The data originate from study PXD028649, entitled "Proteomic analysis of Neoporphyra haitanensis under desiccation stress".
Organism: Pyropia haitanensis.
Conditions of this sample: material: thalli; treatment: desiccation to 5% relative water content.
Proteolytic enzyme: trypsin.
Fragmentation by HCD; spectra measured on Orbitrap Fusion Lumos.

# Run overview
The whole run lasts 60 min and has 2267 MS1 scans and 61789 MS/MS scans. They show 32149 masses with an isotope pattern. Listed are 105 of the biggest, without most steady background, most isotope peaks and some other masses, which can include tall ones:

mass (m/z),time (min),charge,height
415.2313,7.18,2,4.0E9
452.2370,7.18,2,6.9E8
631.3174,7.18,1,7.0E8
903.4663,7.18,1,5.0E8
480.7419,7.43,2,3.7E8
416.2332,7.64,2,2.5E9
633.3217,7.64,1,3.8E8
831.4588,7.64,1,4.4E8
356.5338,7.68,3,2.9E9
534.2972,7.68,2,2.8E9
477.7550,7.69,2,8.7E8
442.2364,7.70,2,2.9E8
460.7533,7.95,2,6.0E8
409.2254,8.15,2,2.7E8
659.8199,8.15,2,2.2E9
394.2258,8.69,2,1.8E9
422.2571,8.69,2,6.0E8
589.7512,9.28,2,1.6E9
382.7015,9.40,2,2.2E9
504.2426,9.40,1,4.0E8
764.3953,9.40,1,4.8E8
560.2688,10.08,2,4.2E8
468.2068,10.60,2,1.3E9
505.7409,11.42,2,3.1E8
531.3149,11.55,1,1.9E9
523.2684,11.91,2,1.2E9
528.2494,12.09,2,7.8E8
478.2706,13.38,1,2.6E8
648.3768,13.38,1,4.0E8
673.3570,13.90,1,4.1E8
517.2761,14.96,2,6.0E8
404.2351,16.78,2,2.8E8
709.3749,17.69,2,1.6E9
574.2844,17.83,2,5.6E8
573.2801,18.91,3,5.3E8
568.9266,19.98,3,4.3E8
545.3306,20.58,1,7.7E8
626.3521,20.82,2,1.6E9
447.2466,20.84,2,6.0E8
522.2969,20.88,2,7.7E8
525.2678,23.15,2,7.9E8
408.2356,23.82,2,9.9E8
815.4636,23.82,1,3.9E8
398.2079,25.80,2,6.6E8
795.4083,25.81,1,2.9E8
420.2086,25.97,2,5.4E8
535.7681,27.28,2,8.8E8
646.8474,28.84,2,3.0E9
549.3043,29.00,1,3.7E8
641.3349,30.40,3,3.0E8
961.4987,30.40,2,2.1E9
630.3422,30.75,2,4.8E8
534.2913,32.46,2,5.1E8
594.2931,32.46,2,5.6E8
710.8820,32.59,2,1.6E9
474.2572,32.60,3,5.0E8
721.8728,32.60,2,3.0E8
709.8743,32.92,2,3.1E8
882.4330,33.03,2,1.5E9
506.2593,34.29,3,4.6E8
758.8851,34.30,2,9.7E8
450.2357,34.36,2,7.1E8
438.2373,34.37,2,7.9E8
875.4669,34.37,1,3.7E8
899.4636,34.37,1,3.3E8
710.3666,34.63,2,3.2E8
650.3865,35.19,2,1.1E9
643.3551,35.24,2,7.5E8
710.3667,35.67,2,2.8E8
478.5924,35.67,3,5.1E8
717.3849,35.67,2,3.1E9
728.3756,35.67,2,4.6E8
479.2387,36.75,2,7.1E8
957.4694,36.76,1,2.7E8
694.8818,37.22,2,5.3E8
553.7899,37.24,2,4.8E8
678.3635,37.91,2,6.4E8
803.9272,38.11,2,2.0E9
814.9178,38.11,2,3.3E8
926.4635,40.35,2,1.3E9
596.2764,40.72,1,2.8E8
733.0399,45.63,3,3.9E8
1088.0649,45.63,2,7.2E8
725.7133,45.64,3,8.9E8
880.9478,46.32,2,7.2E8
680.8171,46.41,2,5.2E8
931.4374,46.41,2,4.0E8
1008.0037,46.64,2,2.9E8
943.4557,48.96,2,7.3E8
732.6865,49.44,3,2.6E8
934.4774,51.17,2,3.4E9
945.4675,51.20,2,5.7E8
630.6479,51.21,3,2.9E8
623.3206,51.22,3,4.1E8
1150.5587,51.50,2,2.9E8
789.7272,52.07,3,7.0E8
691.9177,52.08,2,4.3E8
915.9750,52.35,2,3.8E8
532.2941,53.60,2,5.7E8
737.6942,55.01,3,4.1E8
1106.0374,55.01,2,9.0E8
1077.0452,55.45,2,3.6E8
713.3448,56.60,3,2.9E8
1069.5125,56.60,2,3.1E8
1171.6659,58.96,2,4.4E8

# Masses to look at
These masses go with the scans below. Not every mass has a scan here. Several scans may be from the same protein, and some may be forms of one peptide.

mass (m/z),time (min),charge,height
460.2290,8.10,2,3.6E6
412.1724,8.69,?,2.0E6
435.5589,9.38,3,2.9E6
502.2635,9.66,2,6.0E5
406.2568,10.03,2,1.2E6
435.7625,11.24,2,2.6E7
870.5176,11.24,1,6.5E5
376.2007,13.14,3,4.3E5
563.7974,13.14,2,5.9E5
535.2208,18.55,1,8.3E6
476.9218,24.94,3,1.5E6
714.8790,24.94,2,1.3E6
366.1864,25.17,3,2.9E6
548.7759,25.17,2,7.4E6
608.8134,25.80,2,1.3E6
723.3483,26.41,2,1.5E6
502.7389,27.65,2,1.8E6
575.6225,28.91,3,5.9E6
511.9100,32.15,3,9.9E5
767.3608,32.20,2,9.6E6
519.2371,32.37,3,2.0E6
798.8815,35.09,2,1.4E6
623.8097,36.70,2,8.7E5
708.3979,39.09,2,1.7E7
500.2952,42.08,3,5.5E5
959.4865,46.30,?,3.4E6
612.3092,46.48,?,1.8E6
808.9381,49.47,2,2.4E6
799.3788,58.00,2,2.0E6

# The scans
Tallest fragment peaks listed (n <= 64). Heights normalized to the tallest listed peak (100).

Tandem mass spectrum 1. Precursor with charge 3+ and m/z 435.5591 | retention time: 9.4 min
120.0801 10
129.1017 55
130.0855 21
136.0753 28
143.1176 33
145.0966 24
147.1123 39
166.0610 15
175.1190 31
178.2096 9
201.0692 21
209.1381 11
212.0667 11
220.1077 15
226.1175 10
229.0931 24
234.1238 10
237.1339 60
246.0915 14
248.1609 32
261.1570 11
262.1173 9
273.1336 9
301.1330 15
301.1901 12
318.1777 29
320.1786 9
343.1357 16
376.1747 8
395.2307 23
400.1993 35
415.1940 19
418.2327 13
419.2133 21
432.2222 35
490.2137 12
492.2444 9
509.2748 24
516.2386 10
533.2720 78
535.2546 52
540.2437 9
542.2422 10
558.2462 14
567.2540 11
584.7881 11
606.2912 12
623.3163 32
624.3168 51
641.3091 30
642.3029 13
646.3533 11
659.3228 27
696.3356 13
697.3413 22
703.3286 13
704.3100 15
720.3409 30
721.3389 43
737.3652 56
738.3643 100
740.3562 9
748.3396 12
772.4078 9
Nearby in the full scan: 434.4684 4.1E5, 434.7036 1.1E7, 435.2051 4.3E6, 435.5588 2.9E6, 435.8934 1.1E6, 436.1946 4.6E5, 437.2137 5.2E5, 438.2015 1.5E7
Peaks accounted for: y1-H2O+ at 129.1017; y1-NH3+ at 130.0855; imm. Y at 136.0753; y1+ at 147.1123; a2+ at 209.1381; b2+ at 237.1339; y2+ at 261.1570; y3+ at 318.1777; b3+ at 400.1993; y4-NH3+ at 415.1940; y4+ at 432.2222; y5-NH3+ at 516.2386; y5+ at 533.2720; b6-H2O+ at 641.3091; y6+ at 646.3533; b6+ at 659.3228; b7+ at 772.4078
Top hit: VHYTGTLTNGNK - 99%

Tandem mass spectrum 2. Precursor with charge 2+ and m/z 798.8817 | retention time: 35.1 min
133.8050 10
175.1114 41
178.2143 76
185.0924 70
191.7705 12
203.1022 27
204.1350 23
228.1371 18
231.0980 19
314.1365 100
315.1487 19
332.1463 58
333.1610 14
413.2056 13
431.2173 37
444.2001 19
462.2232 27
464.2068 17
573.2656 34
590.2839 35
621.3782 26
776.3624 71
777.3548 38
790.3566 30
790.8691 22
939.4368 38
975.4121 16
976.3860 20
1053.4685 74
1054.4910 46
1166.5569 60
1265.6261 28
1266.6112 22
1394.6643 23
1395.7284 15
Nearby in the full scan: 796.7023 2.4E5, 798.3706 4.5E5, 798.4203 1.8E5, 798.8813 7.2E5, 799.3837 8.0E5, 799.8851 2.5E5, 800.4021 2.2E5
Peaks accounted for: a2+ at 175.1114; b2-H2O+ at 185.0924; b2+ at 203.1022; y2+ at 204.1350; int. IN at 228.1371; int. TE at 231.0980; b3-H2O+ at 314.1365; int. WQ at 315.1487; b3+ at 332.1463; b4-H2O+ at 413.2056; b4+ at 431.2173; y4+ at 462.2232; y5-NH3+ at 573.2656; y5+ at 590.2839; y6+ at 776.3624; y7+ at 939.4368; y8+ at 1053.4685; y9+ at 1166.5569; y10+ at 1265.6261; y11+ at 1394.6643
Top hit: TTEVINYWQEEGK - 99%

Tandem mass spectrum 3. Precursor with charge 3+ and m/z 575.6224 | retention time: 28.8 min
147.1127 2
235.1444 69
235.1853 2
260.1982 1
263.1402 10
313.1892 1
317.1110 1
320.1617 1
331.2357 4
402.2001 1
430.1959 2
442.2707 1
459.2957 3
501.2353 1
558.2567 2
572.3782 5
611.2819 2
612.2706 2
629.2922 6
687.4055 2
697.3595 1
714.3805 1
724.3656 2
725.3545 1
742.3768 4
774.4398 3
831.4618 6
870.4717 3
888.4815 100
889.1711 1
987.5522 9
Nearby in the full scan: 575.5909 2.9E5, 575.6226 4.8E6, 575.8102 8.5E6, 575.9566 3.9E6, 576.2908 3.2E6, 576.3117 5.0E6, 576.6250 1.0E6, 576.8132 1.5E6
Peaks accounted for: y1+ at 147.1127; y11++ at 697.3595
Top hit: TTEVINYWQEEGKK - 60%

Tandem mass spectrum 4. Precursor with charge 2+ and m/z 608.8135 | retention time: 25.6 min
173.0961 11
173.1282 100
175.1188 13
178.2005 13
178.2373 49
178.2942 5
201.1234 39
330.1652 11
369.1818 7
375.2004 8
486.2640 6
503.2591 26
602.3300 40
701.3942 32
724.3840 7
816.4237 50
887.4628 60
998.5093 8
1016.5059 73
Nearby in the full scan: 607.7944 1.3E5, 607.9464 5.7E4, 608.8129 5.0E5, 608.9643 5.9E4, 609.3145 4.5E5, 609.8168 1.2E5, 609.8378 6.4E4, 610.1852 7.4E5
Peaks accounted for: a2+ at 173.1282; y1+ at 175.1188; b2+ at 201.1234; b3+ at 330.1652; y3+ at 375.2004; y4+ at 503.2591; y5+ at 602.3300; y6+ at 701.3942; y7+ at 816.4237; y8+ at 887.4628; y9-H2O+ at 998.5093; y9+ at 1016.5059
Top hit: SLEADVVQAER - 99%

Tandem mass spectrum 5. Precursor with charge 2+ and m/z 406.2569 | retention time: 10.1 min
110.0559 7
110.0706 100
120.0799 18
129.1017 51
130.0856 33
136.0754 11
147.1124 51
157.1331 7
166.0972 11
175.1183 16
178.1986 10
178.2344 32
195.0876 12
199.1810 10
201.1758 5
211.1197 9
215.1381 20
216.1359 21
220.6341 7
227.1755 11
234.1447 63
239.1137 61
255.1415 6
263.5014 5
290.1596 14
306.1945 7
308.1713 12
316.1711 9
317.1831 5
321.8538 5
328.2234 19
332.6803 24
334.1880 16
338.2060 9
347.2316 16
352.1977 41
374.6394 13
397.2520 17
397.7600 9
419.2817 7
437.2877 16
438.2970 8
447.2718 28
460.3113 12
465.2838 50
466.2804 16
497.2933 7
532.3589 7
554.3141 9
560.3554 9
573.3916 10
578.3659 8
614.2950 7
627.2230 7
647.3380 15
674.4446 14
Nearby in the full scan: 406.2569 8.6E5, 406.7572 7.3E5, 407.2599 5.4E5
Peaks accounted for: imm. H at 110.0706; y1-H2O+ at 129.1017; y1-NH3+ at 130.0856; y1+ at 147.1124; int. II-CO at 199.1810; a2+ at 211.1197; int. TI at 215.1381; y2-H2O+ at 216.1359; int. II at 227.1755; y2+ at 234.1447; b2+ at 239.1137; int. TII at 328.2234; b3-H2O+ at 334.1880; y3+ at 347.2316; b3+ at 352.1977; parent-H2O++ at 397.2520; a4+ at 437.2877; b4-H2O+ at 447.2718; y4+ at 460.3113; b4+ at 465.2838; b5-H2O+ at 560.3554; y5+ at 573.3916; b5+ at 578.3659; y6+ at 674.4446
Top hit: HTIIISK - 99%

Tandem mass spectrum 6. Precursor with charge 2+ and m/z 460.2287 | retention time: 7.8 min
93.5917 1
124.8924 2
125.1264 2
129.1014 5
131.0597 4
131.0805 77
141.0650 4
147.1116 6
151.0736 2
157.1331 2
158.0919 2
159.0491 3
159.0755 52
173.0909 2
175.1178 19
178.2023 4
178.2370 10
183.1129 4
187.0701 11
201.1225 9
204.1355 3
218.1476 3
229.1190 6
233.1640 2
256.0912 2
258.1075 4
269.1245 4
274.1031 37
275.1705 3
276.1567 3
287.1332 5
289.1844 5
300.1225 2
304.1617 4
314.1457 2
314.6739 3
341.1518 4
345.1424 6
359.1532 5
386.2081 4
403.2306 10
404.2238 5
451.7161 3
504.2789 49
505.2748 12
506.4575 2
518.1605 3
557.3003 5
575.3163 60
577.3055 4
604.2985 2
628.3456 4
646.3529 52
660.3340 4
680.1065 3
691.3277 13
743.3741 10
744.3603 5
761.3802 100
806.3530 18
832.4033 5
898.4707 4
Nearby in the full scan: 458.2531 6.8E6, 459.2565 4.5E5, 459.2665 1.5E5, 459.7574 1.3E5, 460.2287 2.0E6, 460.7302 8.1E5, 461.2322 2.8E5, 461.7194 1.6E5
Peaks accounted for: a2+ at 131.0805; b2-H2O+ at 141.0650; y1-NH3+ at 158.0919; b2+ at 159.0755; int. AT at 173.0909; y1+ at 175.1178; int. TV-H2O at 183.1129; int. AD at 187.0701; int. TV at 201.1225; int. VE at 229.1190; b3-H2O+ at 256.0912; int. ADA at 258.1075; b3+ at 274.1031; y2-NH3+ at 287.1332; y2+ at 304.1617; y6-H2O++ at 314.6739; b4+ at 345.1424; y3-NH3+ at 386.2081; y3+ at 403.2306; parent-NH3++ at 451.7161; y4+ at 504.2789; y5-H2O+ at 557.3003; y5+ at 575.3163; y6-H2O+ at 628.3456; y6+ at 646.3529; y7-H2O+ at 743.3741; y7-NH3+ at 744.3603; y7+ at 761.3802
Top hit: SADAATVER - 99%

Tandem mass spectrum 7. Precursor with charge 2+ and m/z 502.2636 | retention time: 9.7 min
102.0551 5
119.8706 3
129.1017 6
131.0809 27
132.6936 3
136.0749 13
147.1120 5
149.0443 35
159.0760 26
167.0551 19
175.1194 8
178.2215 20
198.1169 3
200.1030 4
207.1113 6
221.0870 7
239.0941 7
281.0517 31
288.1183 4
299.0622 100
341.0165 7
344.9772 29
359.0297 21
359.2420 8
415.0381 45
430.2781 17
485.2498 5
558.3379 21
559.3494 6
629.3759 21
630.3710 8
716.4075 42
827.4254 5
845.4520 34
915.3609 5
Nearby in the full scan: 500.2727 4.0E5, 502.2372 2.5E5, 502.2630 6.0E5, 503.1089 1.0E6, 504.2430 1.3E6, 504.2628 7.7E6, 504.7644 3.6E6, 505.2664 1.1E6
Peaks accounted for: imm. E at 102.0551; a2+ at 131.0809; b2+ at 159.0760; y1+ at 175.1194; b3+ at 288.1183; y3+ at 359.2420; y4+ at 430.2781; y5+ at 558.3379; y6+ at 629.3759; y7+ at 716.4075; y8+ at 845.4520
Top hit: SAESAQALAR - 99%

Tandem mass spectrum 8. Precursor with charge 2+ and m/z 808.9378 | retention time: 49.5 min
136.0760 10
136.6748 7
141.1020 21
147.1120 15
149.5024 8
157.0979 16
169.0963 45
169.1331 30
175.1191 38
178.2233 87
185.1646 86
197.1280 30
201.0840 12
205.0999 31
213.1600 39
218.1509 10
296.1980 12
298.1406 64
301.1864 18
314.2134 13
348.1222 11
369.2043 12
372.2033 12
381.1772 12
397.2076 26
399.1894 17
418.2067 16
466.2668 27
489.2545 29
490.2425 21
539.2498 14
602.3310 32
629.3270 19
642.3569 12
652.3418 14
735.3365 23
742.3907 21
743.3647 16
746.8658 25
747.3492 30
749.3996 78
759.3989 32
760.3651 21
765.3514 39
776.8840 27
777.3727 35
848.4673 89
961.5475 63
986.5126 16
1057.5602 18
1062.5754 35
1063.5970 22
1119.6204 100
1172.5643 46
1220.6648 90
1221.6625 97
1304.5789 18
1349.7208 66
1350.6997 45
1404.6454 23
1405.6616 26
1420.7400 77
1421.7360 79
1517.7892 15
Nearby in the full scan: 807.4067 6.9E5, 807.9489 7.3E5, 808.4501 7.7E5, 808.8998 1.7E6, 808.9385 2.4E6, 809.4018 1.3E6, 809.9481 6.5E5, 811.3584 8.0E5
Peaks accounted for: none made
Top hit: no confident match

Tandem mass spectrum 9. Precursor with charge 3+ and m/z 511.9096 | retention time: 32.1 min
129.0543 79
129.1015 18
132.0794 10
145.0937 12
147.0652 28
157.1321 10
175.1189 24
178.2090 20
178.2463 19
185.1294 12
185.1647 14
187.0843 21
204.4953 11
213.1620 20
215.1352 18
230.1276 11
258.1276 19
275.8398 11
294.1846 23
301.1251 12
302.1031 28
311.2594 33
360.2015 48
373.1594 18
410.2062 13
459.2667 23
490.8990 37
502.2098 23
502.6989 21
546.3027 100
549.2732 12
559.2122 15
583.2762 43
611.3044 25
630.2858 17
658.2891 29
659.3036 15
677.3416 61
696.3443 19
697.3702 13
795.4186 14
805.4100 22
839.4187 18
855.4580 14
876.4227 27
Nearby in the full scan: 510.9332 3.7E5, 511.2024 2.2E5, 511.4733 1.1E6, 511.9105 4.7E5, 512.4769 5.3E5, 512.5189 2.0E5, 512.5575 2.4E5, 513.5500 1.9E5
Peaks accounted for: y1+ at 175.1189; a2+ at 230.1276; b2+ at 258.1276; y3+ at 360.2015; y4+ at 459.2667; y5+ at 546.3027; b5+ at 559.2122; y12-NH3++ at 630.2858; b6+ at 658.2891; y6+ at 677.3416; y7+ at 805.4100; y8+ at 876.4227
Top hit: AWDEGVAQMSVGQR - 99%

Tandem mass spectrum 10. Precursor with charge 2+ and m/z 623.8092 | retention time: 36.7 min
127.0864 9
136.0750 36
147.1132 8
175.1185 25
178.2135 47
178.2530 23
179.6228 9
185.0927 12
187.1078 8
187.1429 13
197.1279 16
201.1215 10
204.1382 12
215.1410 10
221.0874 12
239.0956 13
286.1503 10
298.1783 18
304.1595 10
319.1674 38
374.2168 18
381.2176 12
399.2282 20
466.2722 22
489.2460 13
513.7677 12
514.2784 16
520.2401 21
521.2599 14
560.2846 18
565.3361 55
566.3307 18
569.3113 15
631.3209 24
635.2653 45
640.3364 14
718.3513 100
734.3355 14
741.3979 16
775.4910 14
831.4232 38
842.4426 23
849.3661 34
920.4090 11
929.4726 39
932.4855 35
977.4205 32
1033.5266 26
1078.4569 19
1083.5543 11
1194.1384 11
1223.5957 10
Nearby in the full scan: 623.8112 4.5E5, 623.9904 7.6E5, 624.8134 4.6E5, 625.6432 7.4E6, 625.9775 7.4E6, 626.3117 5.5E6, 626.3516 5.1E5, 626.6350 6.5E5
Peaks accounted for: imm. Y at 136.0750; y1+ at 147.1132; y2-NH3+ at 187.1078; y2+ at 204.1382; y10++ at 513.7677; y5+ at 569.3113; y6+ at 640.3364; y7+ at 741.3979; y8+ at 842.4426; y9+ at 929.4726; y11+ at 1083.5543
Top hit: YGPSTTAAFFGK - 99%

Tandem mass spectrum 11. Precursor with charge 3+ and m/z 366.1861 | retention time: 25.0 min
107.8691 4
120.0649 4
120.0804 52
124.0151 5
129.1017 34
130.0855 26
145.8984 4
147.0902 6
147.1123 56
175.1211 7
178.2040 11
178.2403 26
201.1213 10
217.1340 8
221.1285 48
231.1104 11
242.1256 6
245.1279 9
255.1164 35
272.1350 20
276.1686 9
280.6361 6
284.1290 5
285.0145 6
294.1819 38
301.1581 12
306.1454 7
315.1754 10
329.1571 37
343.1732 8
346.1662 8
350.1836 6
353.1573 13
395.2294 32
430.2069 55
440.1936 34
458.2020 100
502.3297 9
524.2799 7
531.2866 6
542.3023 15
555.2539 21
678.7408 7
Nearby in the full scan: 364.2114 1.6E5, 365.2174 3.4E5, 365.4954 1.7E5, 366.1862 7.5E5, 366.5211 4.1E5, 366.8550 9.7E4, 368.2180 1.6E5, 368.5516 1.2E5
Peaks accounted for: imm. F at 120.0804; y1-H2O+ at 129.1017; y1-NH3+ at 130.0855; y1+ at 147.1123; int. PF-CO at 217.1340; int. PF at 245.1279; b2+ at 272.1350; y2-H2O+ at 276.1686; y2+ at 294.1819; a3+ at 301.1581; b3+ at 329.1571; int. RGE at 343.1732; y3+ at 395.2294; a4+ at 430.2069; b4-H2O+ at 440.1936; b4+ at 458.2020; y4-H2O+ at 524.2799; y4+ at 542.3023; b5+ at 555.2539
Top hit: DRGEPFTFK - 99%

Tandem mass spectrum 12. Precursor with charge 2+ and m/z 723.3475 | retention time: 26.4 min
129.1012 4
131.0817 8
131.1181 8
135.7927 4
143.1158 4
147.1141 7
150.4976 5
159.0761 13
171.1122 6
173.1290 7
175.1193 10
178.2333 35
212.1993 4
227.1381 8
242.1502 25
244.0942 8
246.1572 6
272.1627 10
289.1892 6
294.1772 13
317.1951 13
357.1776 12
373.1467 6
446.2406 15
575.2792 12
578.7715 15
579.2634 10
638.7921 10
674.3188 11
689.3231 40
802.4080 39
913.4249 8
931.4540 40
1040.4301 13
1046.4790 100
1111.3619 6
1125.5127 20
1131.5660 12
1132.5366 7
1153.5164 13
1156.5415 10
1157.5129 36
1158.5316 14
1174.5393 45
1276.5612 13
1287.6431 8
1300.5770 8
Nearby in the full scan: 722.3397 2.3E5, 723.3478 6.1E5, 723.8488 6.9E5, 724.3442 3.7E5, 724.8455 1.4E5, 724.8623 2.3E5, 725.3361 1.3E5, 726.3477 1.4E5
Peaks accounted for: none made
Top hit: unknown

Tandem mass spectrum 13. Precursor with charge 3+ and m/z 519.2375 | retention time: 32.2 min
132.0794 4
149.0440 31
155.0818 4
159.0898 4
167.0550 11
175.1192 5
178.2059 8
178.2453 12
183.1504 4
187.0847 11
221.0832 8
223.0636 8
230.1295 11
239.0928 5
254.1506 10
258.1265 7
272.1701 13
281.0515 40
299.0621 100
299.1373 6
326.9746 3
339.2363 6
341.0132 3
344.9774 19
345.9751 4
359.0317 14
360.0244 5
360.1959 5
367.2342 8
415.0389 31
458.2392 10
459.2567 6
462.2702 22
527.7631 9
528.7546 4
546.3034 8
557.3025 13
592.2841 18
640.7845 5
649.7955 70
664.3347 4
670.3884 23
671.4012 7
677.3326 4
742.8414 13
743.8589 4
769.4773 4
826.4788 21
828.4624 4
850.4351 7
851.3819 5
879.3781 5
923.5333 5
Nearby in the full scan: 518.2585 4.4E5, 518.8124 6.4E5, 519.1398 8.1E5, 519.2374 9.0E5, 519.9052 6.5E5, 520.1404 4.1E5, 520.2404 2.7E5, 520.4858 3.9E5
Against scan 9, the neutral mass is about 21.98 Da heavier. Shared peaks include that scan's b2+, y1+, y3+, y5+ and y6+.
Peaks accounted for: imm. W at 159.0898; y1+ at 175.1192; a2+ at 230.1295; b2+ at 258.1265; y3+ at 360.1959; y5+ at 546.3034; y11++ at 592.2841; y12-H2O++ at 640.7845; y12++ at 649.7955; y6+ at 677.3326; y13++ at 742.8414; b8+ at 879.3781
Top hit: AWDEGVAQMSVGQR + a sodium ion in place of a proton (+21.982 Da) (site open) - 90%

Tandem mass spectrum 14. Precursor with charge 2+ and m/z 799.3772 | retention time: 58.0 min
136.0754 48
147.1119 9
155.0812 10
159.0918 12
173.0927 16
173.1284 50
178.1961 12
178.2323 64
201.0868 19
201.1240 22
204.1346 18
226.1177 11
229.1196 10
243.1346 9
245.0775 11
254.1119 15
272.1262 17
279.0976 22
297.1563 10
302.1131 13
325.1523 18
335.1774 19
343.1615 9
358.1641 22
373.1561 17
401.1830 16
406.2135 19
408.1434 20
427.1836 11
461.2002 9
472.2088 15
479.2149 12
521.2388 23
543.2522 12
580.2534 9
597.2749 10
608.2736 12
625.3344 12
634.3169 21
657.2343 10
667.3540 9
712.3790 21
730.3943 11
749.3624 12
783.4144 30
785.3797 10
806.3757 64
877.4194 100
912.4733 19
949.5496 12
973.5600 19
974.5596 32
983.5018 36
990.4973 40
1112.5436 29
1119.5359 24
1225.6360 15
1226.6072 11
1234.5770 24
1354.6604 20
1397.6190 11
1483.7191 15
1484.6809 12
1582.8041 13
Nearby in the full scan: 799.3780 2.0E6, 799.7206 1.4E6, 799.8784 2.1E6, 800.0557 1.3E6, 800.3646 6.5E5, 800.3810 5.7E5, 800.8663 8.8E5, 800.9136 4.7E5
Peaks accounted for: imm. Y at 136.0754; y1+ at 147.1119; a2+ at 173.1284; b2+ at 201.1240; y2+ at 204.1346; y3+ at 335.1774; int. VAGD at 343.1615; int. DE[+14.0157]V at 358.1641; y4+ at 406.2135; b4-H2O+ at 461.2002; b4+ at 479.2149; y5+ at 521.2388; y6+ at 634.3169; y7+ at 749.3624; y8+ at 806.3757; y9+ at 877.4194; y11+ at 1119.5359; y12+ at 1234.5770; y13+ at 1397.6190
Top hit: SLYDE[+14.0157]VAGDLDAMGK - 25%

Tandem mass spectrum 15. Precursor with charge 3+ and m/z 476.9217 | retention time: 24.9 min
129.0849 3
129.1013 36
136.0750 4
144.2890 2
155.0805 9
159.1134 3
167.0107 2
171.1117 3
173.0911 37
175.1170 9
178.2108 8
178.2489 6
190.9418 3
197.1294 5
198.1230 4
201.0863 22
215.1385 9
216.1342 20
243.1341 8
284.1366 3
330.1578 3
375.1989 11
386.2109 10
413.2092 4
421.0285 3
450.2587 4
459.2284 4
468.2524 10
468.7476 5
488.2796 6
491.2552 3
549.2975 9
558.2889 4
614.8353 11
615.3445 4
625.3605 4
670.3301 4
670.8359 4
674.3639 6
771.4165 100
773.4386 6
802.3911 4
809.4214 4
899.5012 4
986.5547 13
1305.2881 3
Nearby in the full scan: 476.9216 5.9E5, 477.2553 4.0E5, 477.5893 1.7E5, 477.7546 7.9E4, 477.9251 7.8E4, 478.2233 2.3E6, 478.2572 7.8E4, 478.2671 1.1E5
Peaks accounted for: a2+ at 173.0911; y1+ at 175.1170; int. SK-H2O at 198.1230; b2+ at 201.0863; int. EL-CO at 215.1385; int. SK at 216.1342; int. EL at 243.1341; int. PW at 284.1366; y3+ at 375.1989; y6++ at 386.2109; y7++ at 450.2587; y4+ at 488.2796; y9-H2O++ at 549.2975; y9++ at 558.2889; y10++ at 614.8353; y11-NH3++ at 670.8359; y5+ at 674.3639; y6+ at 771.4165; y7+ at 899.5012; y8+ at 986.5547
Top hit: AELESKPWIAER - 99%

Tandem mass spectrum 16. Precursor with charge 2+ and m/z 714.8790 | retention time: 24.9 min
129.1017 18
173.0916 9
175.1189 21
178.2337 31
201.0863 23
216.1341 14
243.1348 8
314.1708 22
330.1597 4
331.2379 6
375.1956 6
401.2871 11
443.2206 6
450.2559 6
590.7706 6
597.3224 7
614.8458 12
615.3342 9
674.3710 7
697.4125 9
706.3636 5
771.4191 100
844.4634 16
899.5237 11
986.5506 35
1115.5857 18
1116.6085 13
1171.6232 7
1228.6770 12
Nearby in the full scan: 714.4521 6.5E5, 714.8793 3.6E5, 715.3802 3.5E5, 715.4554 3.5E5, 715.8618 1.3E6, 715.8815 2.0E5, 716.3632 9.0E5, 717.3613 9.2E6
Same neutral mass as scan 15, in a different charge state and at about the same time. The peaks in common include that scan's b2+, y1+, y3+, y5+, y6+, y7++, y8+ and y10++.
Peaks accounted for: a2+ at 173.0916; y1+ at 175.1189; b2+ at 201.0863; int. SK at 216.1341; int. EL at 243.1348; b3+ at 314.1708; y3+ at 375.1956; b4+ at 443.2206; y7++ at 450.2559; y10++ at 614.8458; y5+ at 674.3710; parent-NH3++ at 706.3636; y6+ at 771.4191; y7+ at 899.5237; y8+ at 986.5506; y9+ at 1115.5857; y10+ at 1228.6770
Top hit: AELESKPWIAER - 99%

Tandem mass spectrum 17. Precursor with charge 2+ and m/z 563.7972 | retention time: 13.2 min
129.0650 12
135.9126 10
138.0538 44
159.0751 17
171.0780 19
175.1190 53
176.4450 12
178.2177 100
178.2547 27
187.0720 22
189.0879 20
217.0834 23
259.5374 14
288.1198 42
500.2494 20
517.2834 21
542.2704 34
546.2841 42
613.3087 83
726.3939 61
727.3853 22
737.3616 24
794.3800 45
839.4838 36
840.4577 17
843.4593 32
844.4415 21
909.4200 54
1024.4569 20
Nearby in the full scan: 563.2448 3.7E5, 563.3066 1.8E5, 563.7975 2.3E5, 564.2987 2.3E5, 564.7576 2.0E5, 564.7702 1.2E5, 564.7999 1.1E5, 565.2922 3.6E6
Peaks accounted for: b2+ at 159.0751; y1+ at 175.1190; b3+ at 288.1198; y4+ at 542.2704; y5+ at 613.3087; y6+ at 726.3939; y7+ at 839.4838
Top hit: TGELLAETHR - 98%

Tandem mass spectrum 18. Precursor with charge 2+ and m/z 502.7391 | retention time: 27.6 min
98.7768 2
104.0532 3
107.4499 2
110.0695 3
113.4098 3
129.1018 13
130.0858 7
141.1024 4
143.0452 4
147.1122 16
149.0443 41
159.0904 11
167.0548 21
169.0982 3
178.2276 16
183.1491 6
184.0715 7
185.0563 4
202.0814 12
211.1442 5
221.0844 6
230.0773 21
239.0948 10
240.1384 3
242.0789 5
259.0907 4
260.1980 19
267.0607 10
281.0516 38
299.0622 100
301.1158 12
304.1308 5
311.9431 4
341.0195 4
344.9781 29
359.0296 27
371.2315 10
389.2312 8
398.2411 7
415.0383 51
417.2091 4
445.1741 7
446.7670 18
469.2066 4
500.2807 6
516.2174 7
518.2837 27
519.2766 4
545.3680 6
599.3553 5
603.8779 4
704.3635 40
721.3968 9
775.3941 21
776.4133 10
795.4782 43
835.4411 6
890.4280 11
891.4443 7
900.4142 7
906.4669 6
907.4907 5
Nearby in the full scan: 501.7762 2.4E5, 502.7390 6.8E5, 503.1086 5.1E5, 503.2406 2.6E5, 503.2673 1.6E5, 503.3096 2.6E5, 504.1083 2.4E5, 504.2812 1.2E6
Peaks accounted for: y1-H2O+ at 129.1018; y1-NH3+ at 130.0858; y1+ at 147.1122; imm. W at 159.0904; a2+ at 202.0814; b2+ at 230.0773; y2+ at 260.1980; b3+ at 301.1158; y3-H2O+ at 371.2315; int. WEE at 445.1741; y4+ at 518.2837; y5+ at 704.3635; y6+ at 775.3941; y7+ at 890.4280
Top hit: NDAWEELK - 99%

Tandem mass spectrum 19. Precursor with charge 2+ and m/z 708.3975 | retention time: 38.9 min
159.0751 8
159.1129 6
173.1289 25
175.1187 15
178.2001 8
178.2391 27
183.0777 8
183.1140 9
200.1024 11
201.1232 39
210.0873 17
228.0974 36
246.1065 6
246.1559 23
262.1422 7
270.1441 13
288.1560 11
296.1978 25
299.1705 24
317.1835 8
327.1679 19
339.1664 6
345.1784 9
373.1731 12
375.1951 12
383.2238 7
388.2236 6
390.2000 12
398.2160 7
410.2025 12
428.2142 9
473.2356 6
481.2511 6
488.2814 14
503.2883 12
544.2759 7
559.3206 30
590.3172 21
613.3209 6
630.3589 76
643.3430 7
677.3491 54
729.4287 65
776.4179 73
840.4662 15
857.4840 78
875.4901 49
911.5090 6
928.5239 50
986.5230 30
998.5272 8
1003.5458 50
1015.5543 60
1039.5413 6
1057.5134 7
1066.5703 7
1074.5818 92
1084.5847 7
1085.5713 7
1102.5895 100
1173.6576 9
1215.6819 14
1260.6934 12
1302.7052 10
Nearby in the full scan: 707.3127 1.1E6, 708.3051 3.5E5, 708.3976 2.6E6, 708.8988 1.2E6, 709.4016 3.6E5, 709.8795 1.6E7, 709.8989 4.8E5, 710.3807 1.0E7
Peaks accounted for: y1+ at 175.1187; y2+ at 246.1559; y3+ at 375.1951; y4+ at 488.2814; y5+ at 559.3206; b8+ at 857.4840
Top hit: KTADAEIKALEAR - 35%

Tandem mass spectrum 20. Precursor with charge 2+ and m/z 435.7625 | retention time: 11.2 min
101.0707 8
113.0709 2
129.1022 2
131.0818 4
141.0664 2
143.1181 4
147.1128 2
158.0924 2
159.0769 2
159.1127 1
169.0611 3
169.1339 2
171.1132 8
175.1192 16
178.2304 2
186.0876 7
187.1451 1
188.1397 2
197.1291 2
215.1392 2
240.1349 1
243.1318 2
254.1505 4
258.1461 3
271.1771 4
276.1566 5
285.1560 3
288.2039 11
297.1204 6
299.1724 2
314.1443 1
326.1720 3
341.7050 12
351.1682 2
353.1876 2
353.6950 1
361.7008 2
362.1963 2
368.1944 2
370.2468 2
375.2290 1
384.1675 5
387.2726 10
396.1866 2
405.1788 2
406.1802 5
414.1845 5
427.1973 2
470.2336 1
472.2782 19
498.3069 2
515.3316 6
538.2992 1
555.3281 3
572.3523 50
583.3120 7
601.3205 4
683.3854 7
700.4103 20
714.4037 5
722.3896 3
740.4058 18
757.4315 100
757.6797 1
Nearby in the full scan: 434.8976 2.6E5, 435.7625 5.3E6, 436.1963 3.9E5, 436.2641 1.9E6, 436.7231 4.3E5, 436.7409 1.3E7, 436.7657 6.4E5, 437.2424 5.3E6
Peaks accounted for: imm. Q at 101.0707; a2+ at 143.1181; y1-NH3+ at 158.0924; b2+ at 171.1132; y1+ at 175.1192; int. GQ at 186.0876; a3+ at 271.1771; int. GQV at 285.1560; y2+ at 288.2039; b3+ at 299.1724; int. QGQ at 314.1443; y3-NH3+ at 370.2468; y3+ at 387.2726; y4-NH3+ at 498.3069; y4+ at 515.3316; y5-NH3+ at 555.3281; y5+ at 572.3523; y6-NH3+ at 683.3854; y6+ at 700.4103; y7-NH3+ at 740.4058; y7+ at 757.4315
Top hit: IGQGQVIR - 99%

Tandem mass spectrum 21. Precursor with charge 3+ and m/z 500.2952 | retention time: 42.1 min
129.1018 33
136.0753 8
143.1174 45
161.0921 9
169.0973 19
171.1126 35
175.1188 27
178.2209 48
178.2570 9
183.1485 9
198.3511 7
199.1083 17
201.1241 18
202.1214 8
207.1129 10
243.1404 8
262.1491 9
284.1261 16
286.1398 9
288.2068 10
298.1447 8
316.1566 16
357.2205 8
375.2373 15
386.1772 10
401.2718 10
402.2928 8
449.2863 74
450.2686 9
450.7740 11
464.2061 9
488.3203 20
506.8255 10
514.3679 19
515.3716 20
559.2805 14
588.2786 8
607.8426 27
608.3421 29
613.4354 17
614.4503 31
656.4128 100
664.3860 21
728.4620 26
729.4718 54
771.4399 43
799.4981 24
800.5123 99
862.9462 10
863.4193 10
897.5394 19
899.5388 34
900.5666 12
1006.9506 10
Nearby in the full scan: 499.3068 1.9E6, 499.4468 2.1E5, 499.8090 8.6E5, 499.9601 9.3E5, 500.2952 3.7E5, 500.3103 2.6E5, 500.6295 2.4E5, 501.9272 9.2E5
Peaks accounted for: a2+ at 143.1174; b2+ at 171.1126; y1+ at 175.1188; y2+ at 262.1491; int. DPA at 284.1261; y3-H2O+ at 357.2205; y3+ at 375.2373; y8++ at 450.2686; y8++ M+1 at 450.7740; y4+ at 488.3203; y11++ at 607.8426; y11++ M+1 at 608.3421; y6+ at 656.4128; y12++ at 664.3860; y7+ at 771.4399; y8+ at 899.5388
Top hit: GLISDIKDPALLSR selected as M+1 - 99%

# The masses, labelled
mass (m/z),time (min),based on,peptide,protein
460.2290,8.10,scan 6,SADAATVER,Uncharacterized protein (A0ACC3BJI2)
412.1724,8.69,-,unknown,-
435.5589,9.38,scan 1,VHYTGTLTNGNK,Uncharacterized protein (A0ACC3CC75)
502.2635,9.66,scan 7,SAESAQALAR,Uncharacterized protein (A0ACC3BMC0)
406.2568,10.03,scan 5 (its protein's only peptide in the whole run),HTIIISK,Uncharacterized protein (A0ACC3CEI2) (rests on one peptide)
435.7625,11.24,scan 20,IGQGQVIR,Uncharacterized protein (A0ACC3CC75)
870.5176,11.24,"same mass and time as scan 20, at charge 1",IGQGQVIR,Uncharacterized protein (A0ACC3CC75)
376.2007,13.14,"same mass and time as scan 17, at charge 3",TGELLAETHR,Uncharacterized protein (A0ACC3C0Q2)
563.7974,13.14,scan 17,TGELLAETHR,Uncharacterized protein (A0ACC3C0Q2)
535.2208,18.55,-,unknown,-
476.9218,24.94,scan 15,AELESKPWIAER,ycf65
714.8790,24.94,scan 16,AELESKPWIAER,ycf65
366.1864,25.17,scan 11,DRGEPFTFK,Uncharacterized protein (A0ACC3CC75)
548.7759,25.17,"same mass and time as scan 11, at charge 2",DRGEPFTFK,Uncharacterized protein (A0ACC3CC75)
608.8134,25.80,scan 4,SLEADVVQAER,Uncharacterized protein (A0ACC3BJI2)
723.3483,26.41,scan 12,unknown,-
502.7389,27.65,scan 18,NDAWEELK,ycf65
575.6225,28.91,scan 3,TTEVINYWQEEGKK (uncertain),"ycf65, if the peptide is right"
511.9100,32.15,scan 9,AWDEGVAQMSVGQR,Uncharacterized protein (A0ACC3CC75)
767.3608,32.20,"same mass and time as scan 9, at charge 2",AWDEGVAQMSVGQR,Uncharacterized protein (A0ACC3CC75)
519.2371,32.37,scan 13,"AWDEGVAQMSVGQR and a sodium ion in place of a proton (+21.982 Da), position not fixed by the fragments",Uncharacterized protein (A0ACC3CC75)
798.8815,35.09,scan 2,TTEVINYWQEEGK,ycf65
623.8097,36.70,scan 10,YGPSTTAAFFGK,Uncharacterized protein (A0ACC3C0Q2)
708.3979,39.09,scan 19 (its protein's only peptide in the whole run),KTADAEIKALEAR (only a guess),"Uncharacterized protein (A0ACC3C8T9), if the peptide is right (rests on one peptide)"
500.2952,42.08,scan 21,GLISDIKDPALLSR selected as M+1,Uncharacterized protein (A0ACC3C0Q2)
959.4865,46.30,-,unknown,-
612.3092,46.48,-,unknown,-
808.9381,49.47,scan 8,unknown,-
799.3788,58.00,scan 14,SLYDE[+14.0157]VAGDLDAMGK (only a guess),"Uncharacterized protein (A0ACC3BU24), if the peptide is right"

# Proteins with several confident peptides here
- Scans 1, 9, 11, 13 and 20: 4 peptides of Uncharacterized protein (I4F81_009915, A0ACC3CC75, Pyropia yezoensis). These scans cover residues 24-35 and 41-71 of its 107 residues.
- Scans 2, 15, 16 and 18: 3 peptides of Small ribosomal subunit protein cS23 (ycf65, Q1XDD6, Pyropia yezoensis). These scans cover residues 44-63 and 72-84 of its 102 residues. Scan 3 may belong here too.
- Scans 4 and 6: 2 peptides of Uncharacterized protein (I4F81_000752, A0ACC3BJI2, Pyropia yezoensis). These scans cover residues 186-194 and 385-395 of its 415 residues.
- Scans 10, 17 and 21: 3 peptides of Uncharacterized protein (I4F81_005938, A0ACC3C0Q2, Pyropia yezoensis). These scans cover residues 177-190, 271-280 and 401-412 of its 425 residues.